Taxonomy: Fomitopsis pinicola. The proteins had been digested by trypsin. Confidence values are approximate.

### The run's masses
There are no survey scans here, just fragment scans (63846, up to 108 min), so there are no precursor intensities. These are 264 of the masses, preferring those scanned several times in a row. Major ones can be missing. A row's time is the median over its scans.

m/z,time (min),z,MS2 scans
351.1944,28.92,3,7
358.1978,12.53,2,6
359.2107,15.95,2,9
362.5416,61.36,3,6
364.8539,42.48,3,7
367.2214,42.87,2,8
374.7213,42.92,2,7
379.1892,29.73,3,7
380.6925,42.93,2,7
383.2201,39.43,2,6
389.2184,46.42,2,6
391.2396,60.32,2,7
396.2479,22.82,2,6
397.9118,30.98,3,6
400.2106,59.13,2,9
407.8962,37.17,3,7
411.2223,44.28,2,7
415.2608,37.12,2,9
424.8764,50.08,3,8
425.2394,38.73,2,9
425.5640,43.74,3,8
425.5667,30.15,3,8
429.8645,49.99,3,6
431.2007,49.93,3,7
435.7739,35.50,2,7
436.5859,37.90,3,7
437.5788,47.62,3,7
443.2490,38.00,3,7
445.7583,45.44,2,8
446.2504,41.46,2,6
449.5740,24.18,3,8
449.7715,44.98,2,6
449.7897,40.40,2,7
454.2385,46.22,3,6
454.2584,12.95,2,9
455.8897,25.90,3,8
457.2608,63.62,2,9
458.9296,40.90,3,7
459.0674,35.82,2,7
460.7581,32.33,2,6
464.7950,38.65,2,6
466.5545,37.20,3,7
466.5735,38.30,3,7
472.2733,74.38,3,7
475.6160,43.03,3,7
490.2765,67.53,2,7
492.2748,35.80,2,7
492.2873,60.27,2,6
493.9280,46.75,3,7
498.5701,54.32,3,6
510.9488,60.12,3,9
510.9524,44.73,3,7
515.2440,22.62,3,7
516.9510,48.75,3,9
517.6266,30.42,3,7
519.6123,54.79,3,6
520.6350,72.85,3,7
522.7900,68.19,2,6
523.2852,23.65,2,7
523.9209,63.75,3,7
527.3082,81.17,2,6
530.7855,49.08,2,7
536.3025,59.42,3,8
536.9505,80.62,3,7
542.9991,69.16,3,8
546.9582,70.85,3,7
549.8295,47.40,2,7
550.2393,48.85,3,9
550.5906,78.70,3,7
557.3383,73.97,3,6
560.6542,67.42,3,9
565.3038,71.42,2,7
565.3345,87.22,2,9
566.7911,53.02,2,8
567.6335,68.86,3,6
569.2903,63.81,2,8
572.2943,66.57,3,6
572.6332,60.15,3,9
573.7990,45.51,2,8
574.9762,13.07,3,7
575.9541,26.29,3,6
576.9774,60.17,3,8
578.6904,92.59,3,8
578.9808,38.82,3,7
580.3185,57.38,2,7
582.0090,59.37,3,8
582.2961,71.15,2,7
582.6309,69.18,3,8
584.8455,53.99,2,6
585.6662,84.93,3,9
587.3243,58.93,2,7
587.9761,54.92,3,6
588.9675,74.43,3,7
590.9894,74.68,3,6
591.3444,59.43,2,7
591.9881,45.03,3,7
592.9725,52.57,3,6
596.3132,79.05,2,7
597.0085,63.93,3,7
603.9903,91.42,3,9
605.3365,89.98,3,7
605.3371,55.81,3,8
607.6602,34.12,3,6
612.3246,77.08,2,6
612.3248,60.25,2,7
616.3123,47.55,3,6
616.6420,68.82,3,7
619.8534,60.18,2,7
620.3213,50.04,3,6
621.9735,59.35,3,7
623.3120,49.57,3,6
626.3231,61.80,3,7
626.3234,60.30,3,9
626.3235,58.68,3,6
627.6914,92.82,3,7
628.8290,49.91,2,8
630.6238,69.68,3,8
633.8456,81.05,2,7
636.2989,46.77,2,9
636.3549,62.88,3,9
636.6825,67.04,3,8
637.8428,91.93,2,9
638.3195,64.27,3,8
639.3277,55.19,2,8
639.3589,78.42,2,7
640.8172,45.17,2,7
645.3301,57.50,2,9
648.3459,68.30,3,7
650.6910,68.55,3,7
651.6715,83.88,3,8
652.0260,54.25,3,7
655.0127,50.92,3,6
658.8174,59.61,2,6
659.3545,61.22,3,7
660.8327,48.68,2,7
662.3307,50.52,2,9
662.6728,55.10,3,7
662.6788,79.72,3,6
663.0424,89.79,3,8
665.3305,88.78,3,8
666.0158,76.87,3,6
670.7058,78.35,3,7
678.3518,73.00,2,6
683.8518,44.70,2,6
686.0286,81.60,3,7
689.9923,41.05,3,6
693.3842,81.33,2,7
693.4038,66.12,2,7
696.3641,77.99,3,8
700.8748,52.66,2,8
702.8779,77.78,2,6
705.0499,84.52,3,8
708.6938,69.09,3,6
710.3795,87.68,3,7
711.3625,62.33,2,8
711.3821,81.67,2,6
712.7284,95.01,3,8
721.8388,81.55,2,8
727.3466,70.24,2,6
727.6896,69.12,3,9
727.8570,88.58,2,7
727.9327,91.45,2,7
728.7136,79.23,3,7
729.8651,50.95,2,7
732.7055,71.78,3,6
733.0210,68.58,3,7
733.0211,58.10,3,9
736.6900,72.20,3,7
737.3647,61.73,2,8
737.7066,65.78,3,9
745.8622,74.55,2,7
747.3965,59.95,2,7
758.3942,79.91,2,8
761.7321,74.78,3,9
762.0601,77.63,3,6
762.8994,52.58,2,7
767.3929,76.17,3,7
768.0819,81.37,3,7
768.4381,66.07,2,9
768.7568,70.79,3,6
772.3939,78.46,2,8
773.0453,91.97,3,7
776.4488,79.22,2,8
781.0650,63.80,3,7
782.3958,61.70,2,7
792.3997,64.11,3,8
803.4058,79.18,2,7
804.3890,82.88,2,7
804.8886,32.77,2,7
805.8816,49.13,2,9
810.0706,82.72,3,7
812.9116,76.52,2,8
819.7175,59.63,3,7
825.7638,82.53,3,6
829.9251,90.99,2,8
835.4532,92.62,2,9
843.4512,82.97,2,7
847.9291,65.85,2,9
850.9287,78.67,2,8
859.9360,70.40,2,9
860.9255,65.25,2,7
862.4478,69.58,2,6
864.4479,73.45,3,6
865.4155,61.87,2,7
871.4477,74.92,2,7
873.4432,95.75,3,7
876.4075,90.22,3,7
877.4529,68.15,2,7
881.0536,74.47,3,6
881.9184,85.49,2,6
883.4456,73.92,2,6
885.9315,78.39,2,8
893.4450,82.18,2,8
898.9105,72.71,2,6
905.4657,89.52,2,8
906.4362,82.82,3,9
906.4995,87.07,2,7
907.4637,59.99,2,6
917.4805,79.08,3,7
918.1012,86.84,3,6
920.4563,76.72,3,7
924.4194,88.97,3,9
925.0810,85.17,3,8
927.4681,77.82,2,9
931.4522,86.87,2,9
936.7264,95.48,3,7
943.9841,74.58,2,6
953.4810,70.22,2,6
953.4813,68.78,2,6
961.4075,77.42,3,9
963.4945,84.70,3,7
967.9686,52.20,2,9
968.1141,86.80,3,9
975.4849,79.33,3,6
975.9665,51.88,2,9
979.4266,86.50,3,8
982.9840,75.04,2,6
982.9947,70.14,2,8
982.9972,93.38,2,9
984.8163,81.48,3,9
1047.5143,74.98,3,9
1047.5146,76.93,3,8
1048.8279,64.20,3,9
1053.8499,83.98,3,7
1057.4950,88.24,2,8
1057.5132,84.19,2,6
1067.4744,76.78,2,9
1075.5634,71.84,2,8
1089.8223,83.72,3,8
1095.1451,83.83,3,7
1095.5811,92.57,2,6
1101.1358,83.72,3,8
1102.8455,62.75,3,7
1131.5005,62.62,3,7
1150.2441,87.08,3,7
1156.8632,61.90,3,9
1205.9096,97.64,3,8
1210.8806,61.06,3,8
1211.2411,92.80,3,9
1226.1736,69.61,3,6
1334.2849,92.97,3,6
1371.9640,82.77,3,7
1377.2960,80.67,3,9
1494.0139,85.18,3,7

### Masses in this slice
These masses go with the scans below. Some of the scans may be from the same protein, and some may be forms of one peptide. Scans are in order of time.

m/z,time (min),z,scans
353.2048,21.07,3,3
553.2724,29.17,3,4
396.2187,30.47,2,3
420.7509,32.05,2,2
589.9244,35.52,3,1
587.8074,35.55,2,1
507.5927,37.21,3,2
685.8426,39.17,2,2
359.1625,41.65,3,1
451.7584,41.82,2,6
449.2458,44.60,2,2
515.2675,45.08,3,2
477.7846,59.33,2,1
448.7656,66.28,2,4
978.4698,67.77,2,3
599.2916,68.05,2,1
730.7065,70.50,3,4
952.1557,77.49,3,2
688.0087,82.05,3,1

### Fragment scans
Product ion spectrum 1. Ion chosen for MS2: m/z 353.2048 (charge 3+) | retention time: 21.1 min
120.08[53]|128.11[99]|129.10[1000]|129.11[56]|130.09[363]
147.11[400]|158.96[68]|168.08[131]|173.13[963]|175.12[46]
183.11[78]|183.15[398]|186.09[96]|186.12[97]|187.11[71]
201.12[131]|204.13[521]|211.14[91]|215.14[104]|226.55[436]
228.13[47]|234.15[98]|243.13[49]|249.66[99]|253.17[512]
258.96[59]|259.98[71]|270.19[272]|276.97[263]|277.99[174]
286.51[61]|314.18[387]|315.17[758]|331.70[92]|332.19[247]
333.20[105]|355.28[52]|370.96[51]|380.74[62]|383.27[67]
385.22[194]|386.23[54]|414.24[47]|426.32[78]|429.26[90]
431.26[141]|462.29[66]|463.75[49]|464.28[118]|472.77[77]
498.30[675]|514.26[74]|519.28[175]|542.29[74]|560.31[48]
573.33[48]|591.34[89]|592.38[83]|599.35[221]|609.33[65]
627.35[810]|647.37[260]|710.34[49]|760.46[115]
Fragment ions: 147.11 (y(1) +K); 204.13 (y(2) +G); 332.19 (y(3) +Q); 431.26 (y(4) +V); 560.31 (y(5) +E); 270.19 (b(2) +LR); 383.27 (b(3) +I); 498.30 (b(4) +D); 249.66 (b(4)++); 627.35 (b(5) +E); 314.18 (b(5)++); 129.10 (y(1)-H2O); 130.09 (y(1)-NH3); 186.12 (y(2)-H2O); 187.11 (y(2)-NH3); 315.17 (y(3)-NH3); 414.24 (y(4)-NH3); 542.29 (y(5)-H2O); 463.75 (y(8)-H2O++); 253.17 (b(2)-NH3); 609.33 (b(5)-H2O); 355.28 (a(3)); 599.35 (a(5)); 186.09 (int. QG); 228.13 (int. VQ); 385.22 (int. RID); 514.26 (int. RIDE); 129.11 (R immonium)
What it could be:
1. LRIDEVQGK, confident
Source protein: Small ribosomal subunit protein eS1 (RPS1, S8DW07, Fomitopsis schrenkii)

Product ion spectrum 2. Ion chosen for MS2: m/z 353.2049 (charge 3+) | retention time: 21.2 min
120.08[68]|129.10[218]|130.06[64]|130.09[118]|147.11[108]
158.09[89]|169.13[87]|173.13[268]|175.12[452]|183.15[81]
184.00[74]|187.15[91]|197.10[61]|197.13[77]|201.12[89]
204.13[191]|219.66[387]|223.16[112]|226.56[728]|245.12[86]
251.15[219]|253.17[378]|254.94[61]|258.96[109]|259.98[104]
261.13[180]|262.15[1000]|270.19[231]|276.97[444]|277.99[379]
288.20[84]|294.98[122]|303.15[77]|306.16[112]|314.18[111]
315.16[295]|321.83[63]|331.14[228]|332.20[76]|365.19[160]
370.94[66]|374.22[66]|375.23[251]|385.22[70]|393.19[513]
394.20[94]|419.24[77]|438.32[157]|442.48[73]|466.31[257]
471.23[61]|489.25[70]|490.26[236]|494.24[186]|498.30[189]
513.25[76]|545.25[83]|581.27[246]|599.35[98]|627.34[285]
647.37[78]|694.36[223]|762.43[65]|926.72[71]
The same precursor as scan 1 and at about the same time. Shared peaks include scan 1's b(2), b(4), b(5), b(5)++, y(1), y(2) and y(3).
Fragment ions: 147.11 (y(1) +K); 204.13 (y(2) +G); 332.20 (y(3) +Q); 270.19 (b(2) +LR); 498.30 (b(4) +ID); 627.34 (b(5) +E); 314.18 (b(5)++); 129.10 (y(1)-H2O); 130.09 (y(1)-NH3); 315.16 (y(3)-NH3); 253.17 (b(2)-NH3); 599.35 (a(5))
What it could be:
1. LRIDEVQGK, confident
Source protein: Small ribosomal subunit protein eS1 (RPS1, S8DW07, Fomitopsis schrenkii)

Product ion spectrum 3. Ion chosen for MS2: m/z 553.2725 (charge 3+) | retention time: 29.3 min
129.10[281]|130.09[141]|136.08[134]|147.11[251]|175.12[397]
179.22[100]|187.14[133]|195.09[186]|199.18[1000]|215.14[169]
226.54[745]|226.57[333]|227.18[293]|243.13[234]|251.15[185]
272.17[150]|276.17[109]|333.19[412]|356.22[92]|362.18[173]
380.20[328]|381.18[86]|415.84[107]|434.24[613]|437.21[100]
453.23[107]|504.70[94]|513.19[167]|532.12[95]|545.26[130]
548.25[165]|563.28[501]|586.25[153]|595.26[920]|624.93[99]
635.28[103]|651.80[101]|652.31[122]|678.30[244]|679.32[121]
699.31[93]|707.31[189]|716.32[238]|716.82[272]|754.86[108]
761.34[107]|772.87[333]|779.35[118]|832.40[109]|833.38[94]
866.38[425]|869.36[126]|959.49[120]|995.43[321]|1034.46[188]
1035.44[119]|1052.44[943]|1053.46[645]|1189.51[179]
Fragment ions: 175.12 (y(1) +R); 276.17 (y(2) +T); 333.19 (y(3) +G); 434.24 (y(4) +T); 563.28 (y(5) +E); 678.30 (y(6) +D); 779.35 (y(7) +T); 866.38 (y(8) +S); 995.43 (y(9) +E); 1052.44 (y(10) +G); 1189.51 (y(11) +H); 595.26 (y(11)++); 651.80 (y(12)++ +L); 716.32 (y(13)++ +E); 772.87 (y(14)++ +L); 227.18 (b(2) +LL); 356.22 (b(3) +E); 545.26 (y(5)-H2O); 761.34 (y(7)-H2O); 1034.46 (y(10)-H2O); 1035.44 (y(10)-NH3); 586.25 (y(11)-H2O++); 707.31 (y(13)-H2O++); 199.18 (a(2)); 195.09 (int. HG); 215.14 (int. LE-CO); 243.13 (int. LE); 251.15 (int. LH); 362.18 (int. ELH-H2O); 380.20 (int. ELH); 716.82 (y(13)++ 13C)
What it could be:
1. LLELHGESTDETGTR, confident
Source protein: Small ribosomal subunit protein eS1 (RPS1, S8DW07, Fomitopsis schrenkii)

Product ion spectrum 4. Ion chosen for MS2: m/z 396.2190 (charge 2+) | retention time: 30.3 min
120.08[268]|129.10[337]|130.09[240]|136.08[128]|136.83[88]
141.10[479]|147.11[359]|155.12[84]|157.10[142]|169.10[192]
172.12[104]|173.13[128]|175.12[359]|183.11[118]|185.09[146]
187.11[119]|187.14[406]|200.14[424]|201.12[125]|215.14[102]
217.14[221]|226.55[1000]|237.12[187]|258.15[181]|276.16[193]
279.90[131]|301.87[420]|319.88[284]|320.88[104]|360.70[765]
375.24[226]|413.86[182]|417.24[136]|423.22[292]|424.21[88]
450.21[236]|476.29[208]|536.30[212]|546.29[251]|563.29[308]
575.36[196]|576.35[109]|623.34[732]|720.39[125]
Fragment ions: 147.11 (y(1) +K); 276.16 (y(2) +E); 423.22 (y(3) +F); 536.30 (y(4) +I); 623.34 (y(5) +S); 720.39 (y(6) +P); 360.70 (y(6)++); 169.10 (b(2) +AP); 129.10 (y(1)-H2O); 130.09 (y(1)-NH3); 258.15 (y(2)-H2O); 141.10 (a(2)); 120.08 (F immonium)
What it could be:
1. APSIFEK, confident
Source protein: Small ribosomal subunit protein eS1 (RPS1, S8DW07, Fomitopsis schrenkii)

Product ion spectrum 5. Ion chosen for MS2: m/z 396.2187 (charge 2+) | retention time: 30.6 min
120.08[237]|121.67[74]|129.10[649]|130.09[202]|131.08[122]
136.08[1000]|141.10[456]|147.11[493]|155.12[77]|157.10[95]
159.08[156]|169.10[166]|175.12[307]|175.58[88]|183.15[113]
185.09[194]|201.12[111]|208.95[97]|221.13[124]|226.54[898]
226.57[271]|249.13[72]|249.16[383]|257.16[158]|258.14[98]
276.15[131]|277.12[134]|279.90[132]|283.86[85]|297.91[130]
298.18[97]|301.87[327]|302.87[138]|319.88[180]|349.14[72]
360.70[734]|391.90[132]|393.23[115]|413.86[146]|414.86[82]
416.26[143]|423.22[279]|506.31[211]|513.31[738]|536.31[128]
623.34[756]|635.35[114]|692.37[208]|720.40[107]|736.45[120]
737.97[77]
The same precursor as scan 4 and at about the same time. Recurring here: scan 4's b(2), y(1), y(2), y(3), y(4), y(5), y(6) and y(6)++.
Fragment ions: 147.11 (y(1) +K); 276.15 (y(2) +E); 423.22 (y(3) +F); 536.31 (y(4) +I); 623.34 (y(5) +S); 720.40 (y(6) +P); 360.70 (y(6)++); 169.10 (b(2) +AP); 129.10 (y(1)-H2O); 130.09 (y(1)-NH3); 258.14 (y(2)-H2O); 141.10 (a(2)); 298.18 (int. PSI); 120.08 (F immonium)
What it could be:
1. APSIFEK, confident
Source protein: Small ribosomal subunit protein eS1 (RPS1, S8DW07, Fomitopsis schrenkii)

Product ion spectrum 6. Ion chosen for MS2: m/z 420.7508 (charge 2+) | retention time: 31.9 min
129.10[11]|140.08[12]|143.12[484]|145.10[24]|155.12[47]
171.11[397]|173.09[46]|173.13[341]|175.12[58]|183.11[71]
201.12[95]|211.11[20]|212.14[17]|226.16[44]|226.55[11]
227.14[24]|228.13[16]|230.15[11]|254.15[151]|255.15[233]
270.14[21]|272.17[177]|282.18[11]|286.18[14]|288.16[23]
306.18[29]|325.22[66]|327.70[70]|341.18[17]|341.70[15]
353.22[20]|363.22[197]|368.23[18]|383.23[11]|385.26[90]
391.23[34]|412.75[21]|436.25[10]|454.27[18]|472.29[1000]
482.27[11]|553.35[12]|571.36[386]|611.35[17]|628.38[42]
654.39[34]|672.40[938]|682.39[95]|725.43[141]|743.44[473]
Fragment ions: 175.12 (y(1) +R); 385.26 (y(3) +PL); 472.29 (y(4) +S); 201.12 (b(2) +VT); 368.23 (y(3)-NH3); 454.27 (y(4)-H2O); 228.13 (y(4)-NH3++); 183.11 (b(2)-H2O); 254.15 (b(3)-H2O); 173.13 (a(2)); 270.14 (int. TAP)
What it could be:
1. VTAPSPLR, tentative
2. PTAVISPR, doubtful
Source protein: PH domain-containing protein (FOMPIDRAFT_1059847, S8FJ33, Fomitopsis schrenkii), if the peptide is right

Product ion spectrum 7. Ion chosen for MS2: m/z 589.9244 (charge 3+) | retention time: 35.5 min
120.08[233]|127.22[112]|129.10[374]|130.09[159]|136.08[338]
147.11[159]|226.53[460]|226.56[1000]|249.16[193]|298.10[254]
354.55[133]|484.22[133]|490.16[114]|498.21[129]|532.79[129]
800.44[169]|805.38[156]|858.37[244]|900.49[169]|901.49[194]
Fragment ions: 147.11 (y(1) +K); 858.37 (y(8)); 498.21 (y(9)++ +H); 298.10 (b(2) +HC(cam)); 484.22 (b(8)++); 129.10 (y(1)-H2O); 130.09 (y(1)-NH3); 120.08 (F immonium)
What it could be:
1. HC(cam)LTNFHGMSFSSDK, fairly confident
Source protein: Small ribosomal subunit protein eS1 (RPS1, S8DW07, Fomitopsis schrenkii)

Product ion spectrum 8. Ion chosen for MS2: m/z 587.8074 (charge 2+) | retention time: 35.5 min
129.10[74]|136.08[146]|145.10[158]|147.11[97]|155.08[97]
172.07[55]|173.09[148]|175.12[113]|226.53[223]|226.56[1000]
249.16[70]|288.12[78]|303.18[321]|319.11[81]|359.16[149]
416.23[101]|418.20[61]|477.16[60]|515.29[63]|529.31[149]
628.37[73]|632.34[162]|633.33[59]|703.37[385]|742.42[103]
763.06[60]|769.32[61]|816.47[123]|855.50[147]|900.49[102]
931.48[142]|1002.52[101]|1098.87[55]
Fragment ions: 175.12 (y(1) +R); 303.18 (y(2) +Q); 418.20 (y(3) +D); 632.34 (y(5) +TL); 703.37 (y(6) +A); 931.48 (y(8) +DI); 1002.52 (y(9) +A); 173.09 (b(2) +AT); 359.16 (b(4) +AD); 155.08 (b(2)-H2O); 145.10 (a(2)); 288.12 (int. TAD)
What it could be:
1. ATADIATLDQR, confident
Source protein: Histone acetyltransferase type B catalytic subunit (FOMPIDRAFT_1037478, S8FAF4, Fomitopsis schrenkii)

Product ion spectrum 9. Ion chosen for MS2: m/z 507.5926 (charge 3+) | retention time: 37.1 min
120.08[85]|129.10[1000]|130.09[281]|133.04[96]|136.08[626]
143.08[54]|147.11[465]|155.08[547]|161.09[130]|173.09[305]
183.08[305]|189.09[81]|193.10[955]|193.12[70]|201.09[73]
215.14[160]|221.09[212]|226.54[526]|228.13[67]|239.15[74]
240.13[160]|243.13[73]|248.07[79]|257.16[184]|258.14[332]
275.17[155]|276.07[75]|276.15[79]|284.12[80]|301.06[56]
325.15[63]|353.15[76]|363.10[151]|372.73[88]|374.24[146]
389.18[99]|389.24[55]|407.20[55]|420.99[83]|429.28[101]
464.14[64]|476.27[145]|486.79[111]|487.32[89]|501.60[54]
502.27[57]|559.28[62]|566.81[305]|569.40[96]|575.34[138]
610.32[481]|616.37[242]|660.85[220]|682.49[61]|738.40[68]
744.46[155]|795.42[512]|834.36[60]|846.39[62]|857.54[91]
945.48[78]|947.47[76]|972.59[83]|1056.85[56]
Fragment ions: 147.11 (y(1) +K); 275.17 (y(2) +Q); 374.24 (y(3) +V); 487.32 (y(4) +L); 616.37 (y(5) +E); 744.46 (y(6) +K); 372.73 (y(6)++); 857.54 (y(7) +L); 429.28 (y(7)++); 972.59 (y(8) +D); 486.79 (y(8)++); 566.81 (y(9)++ +C(cam)); 610.32 (y(10)++ +S); 660.85 (y(11)++ +T); 201.09 (b(2) +EA); 129.10 (y(1)-H2O); 130.09 (y(1)-NH3); 257.16 (y(2)-H2O); 258.14 (y(2)-NH3); 183.08 (b(2)-H2O); 284.12 (b(3)-H2O); 173.09 (a(2)); 501.60 (precursor-H2O+++); 363.10 (int. SC(cam)D); 464.14 (int. TSC(cam)D); 133.04 (C(cam) immonium)
What it could be:
1. EATSC(cam)DLKELVQK, confident
Source protein: Small ribosomal subunit protein eS1 (RPS1, S8DW07, Fomitopsis schrenkii)

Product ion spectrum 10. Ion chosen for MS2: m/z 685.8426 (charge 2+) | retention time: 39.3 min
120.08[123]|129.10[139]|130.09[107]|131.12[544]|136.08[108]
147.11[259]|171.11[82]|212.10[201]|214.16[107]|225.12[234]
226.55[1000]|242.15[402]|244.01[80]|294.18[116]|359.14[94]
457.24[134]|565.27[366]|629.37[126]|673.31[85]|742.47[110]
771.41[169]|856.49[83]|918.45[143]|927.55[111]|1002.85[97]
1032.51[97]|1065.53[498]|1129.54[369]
Fragment ions: 147.11 (y(1) +K); 294.18 (y(2) +F); 457.24 (y(3) +Y); 771.41 (y(7)); 918.45 (y(8) +M(ox)); 1129.54 (y(10) +PN); 565.27 (y(10)++); 242.15 (b(2) +IQ); 129.10 (y(1)-H2O); 130.09 (y(1)-NH3); 1065.53 (y(10)-CH4SO); 225.12 (b(2)-NH3); 214.16 (a(2)); 171.11 (int. AV); 212.10 (int. PN); 120.08 (F immonium); 136.08 (Y immonium)
What it could be:
1. IQPNM(ox)GSAVYFK, confident
Source protein: galacturonan 1,4-alpha-galacturonidase (FOMPIDRAFT_141765, S8EFG4, Fomitopsis schrenkii)

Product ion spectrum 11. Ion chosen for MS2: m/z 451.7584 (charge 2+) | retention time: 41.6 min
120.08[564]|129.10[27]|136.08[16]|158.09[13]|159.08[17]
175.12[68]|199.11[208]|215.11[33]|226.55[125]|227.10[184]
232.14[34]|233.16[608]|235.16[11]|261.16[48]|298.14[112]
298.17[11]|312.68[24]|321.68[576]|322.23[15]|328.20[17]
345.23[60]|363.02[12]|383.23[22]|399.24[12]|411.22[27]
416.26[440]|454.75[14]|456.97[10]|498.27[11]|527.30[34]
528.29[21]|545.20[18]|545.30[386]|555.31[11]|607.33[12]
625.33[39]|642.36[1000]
Fragment ions: 175.12 (y(1) +R); 232.14 (y(2) +G); 345.23 (y(3) +I); 416.26 (y(4) +A); 545.30 (y(5) +E); 642.36 (y(6) +P); 321.68 (y(6)++); 261.16 (b(2) +FL); 158.09 (y(1)-NH3); 215.11 (y(2)-NH3); 328.20 (y(3)-NH3); 399.24 (y(4)-NH3); 527.30 (y(5)-H2O); 625.33 (y(6)-NH3); 312.68 (y(6)-H2O++); 233.16 (a(2)); 199.11 (int. PE-CO); 227.10 (int. PE); 298.14 (int. PEA); 411.22 (int. LPEA); 120.08 (F immonium)
What it could be:
1. FLPEAIGR, tentative
2. FIPEAIGR, tentative
Source protein: Small ribosomal subunit protein eS1 (RPS1, S8DW07, Fomitopsis schrenkii)

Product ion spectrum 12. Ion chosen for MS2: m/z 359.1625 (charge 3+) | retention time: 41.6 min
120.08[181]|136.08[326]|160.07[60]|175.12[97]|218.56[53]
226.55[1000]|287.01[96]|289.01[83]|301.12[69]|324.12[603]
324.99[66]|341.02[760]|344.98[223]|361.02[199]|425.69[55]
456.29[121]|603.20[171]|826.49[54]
Fragment ions: none
What it could be: no peptide assigned

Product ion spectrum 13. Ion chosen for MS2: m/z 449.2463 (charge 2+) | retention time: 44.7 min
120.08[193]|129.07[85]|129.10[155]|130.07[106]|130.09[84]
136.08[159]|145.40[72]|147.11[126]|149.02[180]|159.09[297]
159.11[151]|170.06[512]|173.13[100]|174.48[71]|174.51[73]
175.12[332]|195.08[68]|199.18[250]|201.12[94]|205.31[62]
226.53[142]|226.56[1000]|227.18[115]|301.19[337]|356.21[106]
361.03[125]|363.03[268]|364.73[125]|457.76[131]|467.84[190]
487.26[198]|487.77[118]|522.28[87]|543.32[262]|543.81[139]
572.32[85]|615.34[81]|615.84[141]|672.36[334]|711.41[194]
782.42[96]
Fragment ions: none
What it could be: not identified

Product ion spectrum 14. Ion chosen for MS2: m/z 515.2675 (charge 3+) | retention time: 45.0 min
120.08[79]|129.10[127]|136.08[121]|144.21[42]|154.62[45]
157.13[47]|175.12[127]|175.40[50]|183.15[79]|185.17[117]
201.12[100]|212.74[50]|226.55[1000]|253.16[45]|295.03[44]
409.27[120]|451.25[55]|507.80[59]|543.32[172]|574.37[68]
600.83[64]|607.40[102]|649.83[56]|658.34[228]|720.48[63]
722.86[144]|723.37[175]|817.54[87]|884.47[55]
Fragment ions: 175.12 (y(1) +R); 451.25 (y(8)++); 507.80 (y(9)++ +I); 543.32 (y(10)++ +A); 600.83 (y(11)++ +D); 658.34 (y(12)++ +D); 722.86 (y(13)++ +E); 884.47 (y(8)-NH3); 649.83 (y(12)-NH3++); 201.12 (a(2)); 120.08 (F immonium); 723.37 (y(13)++ 13C)
What it could be:
1. VEDDAIAFRPPGTR, confident
Source protein: Histone acetyltransferase type B catalytic subunit (FOMPIDRAFT_1037478, S8FAF4, Fomitopsis schrenkii)

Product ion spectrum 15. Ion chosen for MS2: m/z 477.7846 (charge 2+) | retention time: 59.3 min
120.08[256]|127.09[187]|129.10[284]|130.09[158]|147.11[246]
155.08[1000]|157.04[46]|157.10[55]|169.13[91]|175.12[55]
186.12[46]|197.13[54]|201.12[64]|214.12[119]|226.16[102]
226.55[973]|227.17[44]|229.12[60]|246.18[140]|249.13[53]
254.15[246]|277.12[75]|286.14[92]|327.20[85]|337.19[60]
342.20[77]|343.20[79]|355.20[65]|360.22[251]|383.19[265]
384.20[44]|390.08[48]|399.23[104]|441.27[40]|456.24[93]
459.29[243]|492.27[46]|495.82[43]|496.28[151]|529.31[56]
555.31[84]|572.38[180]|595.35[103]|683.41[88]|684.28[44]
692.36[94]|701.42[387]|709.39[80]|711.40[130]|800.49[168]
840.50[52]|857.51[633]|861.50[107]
Fragment ions: 147.11 (y(1) +K); 459.29 (y(4) +PKS); 197.13 (b(2) +VP); 399.23 (b(4) +TT); 496.28 (b(5) +P); 129.10 (y(1)-H2O); 130.09 (y(1)-NH3); 169.13 (a(2))
What it could be:
1. VPTTPPKSK, tentative
Source protein: Histone acetyltransferase type B catalytic subunit (FOMPIDRAFT_1037478, S8FAF4, Fomitopsis schrenkii), if the peptide is right

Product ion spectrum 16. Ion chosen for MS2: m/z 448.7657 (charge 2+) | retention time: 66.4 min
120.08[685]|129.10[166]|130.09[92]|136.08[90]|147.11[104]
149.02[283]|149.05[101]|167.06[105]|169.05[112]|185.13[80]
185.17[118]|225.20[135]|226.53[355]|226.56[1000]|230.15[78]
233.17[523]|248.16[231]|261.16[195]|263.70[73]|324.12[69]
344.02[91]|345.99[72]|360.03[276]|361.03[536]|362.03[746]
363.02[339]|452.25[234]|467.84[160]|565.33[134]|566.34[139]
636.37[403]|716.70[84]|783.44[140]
Fragment ions: 147.11 (y(1) +K); 248.16 (y(2) +T); 452.25 (y(4) +GF); 565.33 (y(5) +I); 636.37 (y(6) +A); 783.44 (y(7) +F); 261.16 (b(2) +LF); 129.10 (y(1)-H2O); 130.09 (y(1)-NH3); 230.15 (y(2)-H2O); 233.17 (a(2)); 120.08 (F immonium)
What it could be:
1. LFAIGFTK, confident
Source protein: Small ribosomal subunit protein eS1 (RPS1, S8DW07, Fomitopsis schrenkii)

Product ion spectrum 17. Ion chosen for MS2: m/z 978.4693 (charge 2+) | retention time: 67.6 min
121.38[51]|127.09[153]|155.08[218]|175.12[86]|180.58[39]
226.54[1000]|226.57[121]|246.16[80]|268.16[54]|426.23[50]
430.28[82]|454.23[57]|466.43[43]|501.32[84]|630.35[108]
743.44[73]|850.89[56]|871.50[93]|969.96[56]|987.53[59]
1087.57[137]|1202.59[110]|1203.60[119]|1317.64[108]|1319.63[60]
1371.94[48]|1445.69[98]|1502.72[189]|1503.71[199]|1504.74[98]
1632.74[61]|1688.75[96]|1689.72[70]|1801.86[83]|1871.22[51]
Fragment ions: 175.12 (y(1) +R); 246.16 (y(2) +A); 430.28 (y(4) +AI); 501.32 (y(5) +A); 630.35 (y(6) +E); 743.44 (y(7) +I); 871.50 (y(8) +Q); 1087.57 (y(10) +TD); 1202.59 (y(11) +D); 1317.64 (y(12) +D); 1445.69 (y(13) +Q); 1502.72 (y(14) +G); 1688.75 (y(16) +GE); 1801.86 (y(17) +L); 155.08 (b(2) +GP); 268.16 (b(3) +L); 454.23 (b(5) +GE); 127.09 (a(2)); 426.23 (a(5)); 969.96 (precursor-NH3++); 1203.60 (y(11) 13C); 1503.71 (y(14) 13C)
What it could be:
1. GPLGEGQDDTDQIEAAIAR, confident
Source protein: galacturonan 1,4-alpha-galacturonidase (FOMPIDRAFT_141765, S8EFG4, Fomitopsis schrenkii)

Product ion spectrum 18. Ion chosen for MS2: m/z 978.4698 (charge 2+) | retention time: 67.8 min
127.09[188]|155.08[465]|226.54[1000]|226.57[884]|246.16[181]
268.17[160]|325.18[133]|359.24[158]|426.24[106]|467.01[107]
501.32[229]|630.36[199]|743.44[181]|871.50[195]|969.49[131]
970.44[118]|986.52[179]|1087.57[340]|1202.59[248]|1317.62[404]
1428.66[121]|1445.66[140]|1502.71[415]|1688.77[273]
Same precursor as scan 17 and at about the same time. Recurring here: that scan's y(7), y(8), y(10), y(11), y(12), y(13), y(14) and y(16).
Fragment ions: 246.16 (y(2) +AR); 359.24 (y(3) +I); 501.32 (y(5) +AA); 630.36 (y(6) +E); 743.44 (y(7) +I); 871.50 (y(8) +Q); 986.52 (y(9) +D); 1087.57 (y(10) +T); 1202.59 (y(11) +D); 1317.62 (y(12) +D); 1445.66 (y(13) +Q); 1502.71 (y(14) +G); 1688.77 (y(16) +GE); 155.08 (b(2) +GP); 268.17 (b(3) +L); 325.18 (b(4) +G); 969.49 (y(9)-NH3); 1428.66 (y(13)-NH3); 127.09 (a(2))
What it could be:
1. GPLGEGQDDTDQIEAAIAR, confident
Source protein: galacturonan 1,4-alpha-galacturonidase (FOMPIDRAFT_141765, S8EFG4, Fomitopsis schrenkii)

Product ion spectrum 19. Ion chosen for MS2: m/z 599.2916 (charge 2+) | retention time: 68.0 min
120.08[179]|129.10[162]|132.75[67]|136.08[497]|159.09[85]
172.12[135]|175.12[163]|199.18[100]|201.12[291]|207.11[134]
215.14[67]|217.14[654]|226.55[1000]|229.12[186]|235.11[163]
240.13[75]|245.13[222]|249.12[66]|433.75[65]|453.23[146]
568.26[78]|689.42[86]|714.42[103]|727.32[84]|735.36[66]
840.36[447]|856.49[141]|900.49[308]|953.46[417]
Fragment ions: 175.12 (y(1) +R); 453.23 (y(3) +FM); 568.26 (y(4) +D); 840.36 (y(7) +GNT); 953.46 (y(8) +L); 245.13 (b(2) +ML); 217.14 (a(2)); 120.08 (F immonium)
What it could be:
1. MLLGNTDFMR, confident
Source protein: Histone acetyltransferase type B catalytic subunit (FOMPIDRAFT_1037478, S8FAF4, Fomitopsis schrenkii)

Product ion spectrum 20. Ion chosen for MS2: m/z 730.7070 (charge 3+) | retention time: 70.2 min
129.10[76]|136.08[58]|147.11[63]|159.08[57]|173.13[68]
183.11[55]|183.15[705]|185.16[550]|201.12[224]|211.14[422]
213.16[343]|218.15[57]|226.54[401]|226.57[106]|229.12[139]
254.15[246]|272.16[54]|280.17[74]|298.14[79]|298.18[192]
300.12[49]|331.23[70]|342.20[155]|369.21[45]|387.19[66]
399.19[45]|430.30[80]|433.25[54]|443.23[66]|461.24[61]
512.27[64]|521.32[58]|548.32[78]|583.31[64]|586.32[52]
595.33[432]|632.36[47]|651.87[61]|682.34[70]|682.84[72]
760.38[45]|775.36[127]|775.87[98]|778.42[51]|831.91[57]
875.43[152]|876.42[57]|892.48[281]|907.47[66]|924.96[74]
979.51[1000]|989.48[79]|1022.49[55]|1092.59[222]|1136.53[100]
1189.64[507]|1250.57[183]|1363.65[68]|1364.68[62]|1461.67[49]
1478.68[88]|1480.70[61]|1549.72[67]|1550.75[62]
Fragment ions: 147.11 (y(1) +K); 521.32 (y(4) +AFR); 778.42 (y(6) +EQ); 907.47 (y(7) +E); 1022.49 (y(8) +D); 1136.53 (y(9) +N); 1250.57 (y(10) +N); 1363.65 (y(11) +L); 682.34 (y(11)++); 1478.68 (y(12) +D); 1549.72 (y(13) +A); 775.36 (y(13)++); 831.91 (y(14)++ +L); 875.43 (y(15)++ +S); 924.96 (y(16)++ +V); 989.48 (y(17)++ +E); 213.16 (b(2) +IV); 342.20 (b(3) +E); 129.10 (y(1)-H2O); 632.36 (y(5)-NH3); 1461.67 (y(12)-NH3); 185.16 (a(2)); 387.19 (int. SLAD); 682.84 (y(11)++ 13C)
What it could be:
1. IVEVSLADLNNDEEQAFRK, confident
Source protein: Small ribosomal subunit protein eS1 (RPS1, S8DW07, Fomitopsis schrenkii)
Likely interfering peptide: GTLPISYPSDVLAK (2+, m/z 730.90): 159.08 (b(2)); 218.15 (y(2)); 272.16 (b(3)); 331.23 (y(3)); 369.21 (b(4)); 430.30 (y(4)); 892.48 (y(8)); 979.51 (y(9)); 1092.59 (y(10)); 1189.64 (y(11))

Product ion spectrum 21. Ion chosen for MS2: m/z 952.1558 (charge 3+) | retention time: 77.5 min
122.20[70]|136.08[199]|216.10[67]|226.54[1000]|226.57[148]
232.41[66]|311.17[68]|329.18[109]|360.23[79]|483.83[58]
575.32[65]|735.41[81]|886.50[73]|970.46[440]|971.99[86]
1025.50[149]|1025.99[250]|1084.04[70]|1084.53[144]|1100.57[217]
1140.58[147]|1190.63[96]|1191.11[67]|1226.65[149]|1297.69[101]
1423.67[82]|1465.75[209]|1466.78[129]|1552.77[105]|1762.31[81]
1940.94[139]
Fragment ions: 1100.57 (y(10)); 1423.67 (y(13) +EGH); 970.46 (y(17)++); 1084.04 (y(19)++ +VQ); 1140.58 (y(20)++ +I); 329.18 (b(3) +LSQ); 575.32 (b(5) +FV); 1025.50 (y(18)-H2O++); 1025.99 (y(18)-NH3++); 311.17 (b(3)-H2O); 216.10 (int. GSA); 360.23 (int. FVI); 136.08 (Y immonium); 1084.53 (y(19)++ 13C)
What it could be:
1. LSQFVIVQPYQQEGHGSALYSAIYR, fairly confident
Source protein: Histone acetyltransferase type B catalytic subunit (FOMPIDRAFT_1037478, S8FAF4, Fomitopsis schrenkii)

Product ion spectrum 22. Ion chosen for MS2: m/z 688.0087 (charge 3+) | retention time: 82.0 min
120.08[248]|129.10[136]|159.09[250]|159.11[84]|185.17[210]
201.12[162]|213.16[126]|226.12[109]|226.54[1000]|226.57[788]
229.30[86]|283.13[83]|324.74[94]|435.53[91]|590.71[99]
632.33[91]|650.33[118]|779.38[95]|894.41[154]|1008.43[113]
Compared with scan 20, this peptide measures about 128.09 Da lighter. Shared peaks include scan 20's b(2). Shifted by that mass: that scan's y(6) to 650.33 (y(5) here), y(7) to 779.38 (y(6) here), y(8) to 894.41 (y(7) here), y(9) to 1008.43 (y(8) here).
Fragment ions: 650.33 (y(5)); 779.38 (y(6) +E); 894.41 (y(7) +D); 1008.43 (y(8) +N); 213.16 (b(2) +IV); 185.17 (a(2)); 120.08 (F immonium)
What it could be:
1. IVEVSLADLNNDEEQAFR, fairly confident
Source protein: Small ribosomal subunit protein eS1 (RPS1, S8DW07, Fomitopsis schrenkii)

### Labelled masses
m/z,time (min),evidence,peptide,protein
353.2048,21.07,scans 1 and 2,LRIDEVQGK,RPS1
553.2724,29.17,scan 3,LLELHGESTDETGTR,RPS1
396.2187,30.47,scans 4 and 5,APSIFEK,RPS1
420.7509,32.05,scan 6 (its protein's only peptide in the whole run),VTAPSPLR (only a guess),"PH domain-containing protein (S8FJ33), if the peptide is right (rests on one peptide)"
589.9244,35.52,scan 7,HC(cam)LTNFHGMSFSSDK,RPS1
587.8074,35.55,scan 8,ATADIATLDQR,Histone acetyltransferase type B catalytic subunit (S8FAF4)
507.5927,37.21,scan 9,EATSC(cam)DLKELVQK,RPS1
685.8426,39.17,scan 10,IQPNM(ox)GSAVYFK,"galacturonan 1,4-alpha-galacturonidase (S8EFG4)"
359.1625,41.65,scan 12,unassigned,-
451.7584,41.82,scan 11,FLPEAIGR (I or L uncertain),RPS1
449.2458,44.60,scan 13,unassigned,-
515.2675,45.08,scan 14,VEDDAIAFRPPGTR,Histone acetyltransferase type B catalytic subunit (S8FAF4)
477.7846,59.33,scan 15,VPTTPPKSK (only a guess),"Histone acetyltransferase type B catalytic subunit (S8FAF4), if the peptide is right"
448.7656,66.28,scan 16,LFAIGFTK,RPS1
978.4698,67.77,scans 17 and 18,GPLGEGQDDTDQIEAAIAR,"galacturonan 1,4-alpha-galacturonidase (S8EFG4)"
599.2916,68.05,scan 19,MLLGNTDFMR,Histone acetyltransferase type B catalytic subunit (S8FAF4)
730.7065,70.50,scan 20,IVEVSLADLNNDEEQAFRK,RPS1
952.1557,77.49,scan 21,LSQFVIVQPYQQEGHGSALYSAIYR,Histone acetyltransferase type B catalytic subunit (S8FAF4)
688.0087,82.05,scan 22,IVEVSLADLNNDEEQAFR,RPS1

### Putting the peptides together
- Scans 1, 2, 3, 4, 5, 7, 9, 11, 16, 20 and 22: 9 peptides of Small ribosomal subunit protein eS1 (RPS1, S8DW07, Fomitopsis schrenkii). These scans cover residues 44-50, 75-93, 96-119, 147-154, 185-205 and 238-252 of its 266 residues.
- Scans 8, 14, 19 and 21: 4 peptides of Histone acetyltransferase type B catalytic subunit (FOMPIDRAFT_1037478, S8FAF4, Fomitopsis schrenkii). These scans cover residues 23-33, 115-128, 239-263 and 294-303 of its 497 residues. Scan 15 may belong here too.
- Scans 10, 17 and 18: 2 peptides of galacturonan 1,4-alpha-galacturonidase (FOMPIDRAFT_141765, S8EFG4, Fomitopsis schrenkii). These scans cover residues 39-57 and 298-309 of its 438 residues.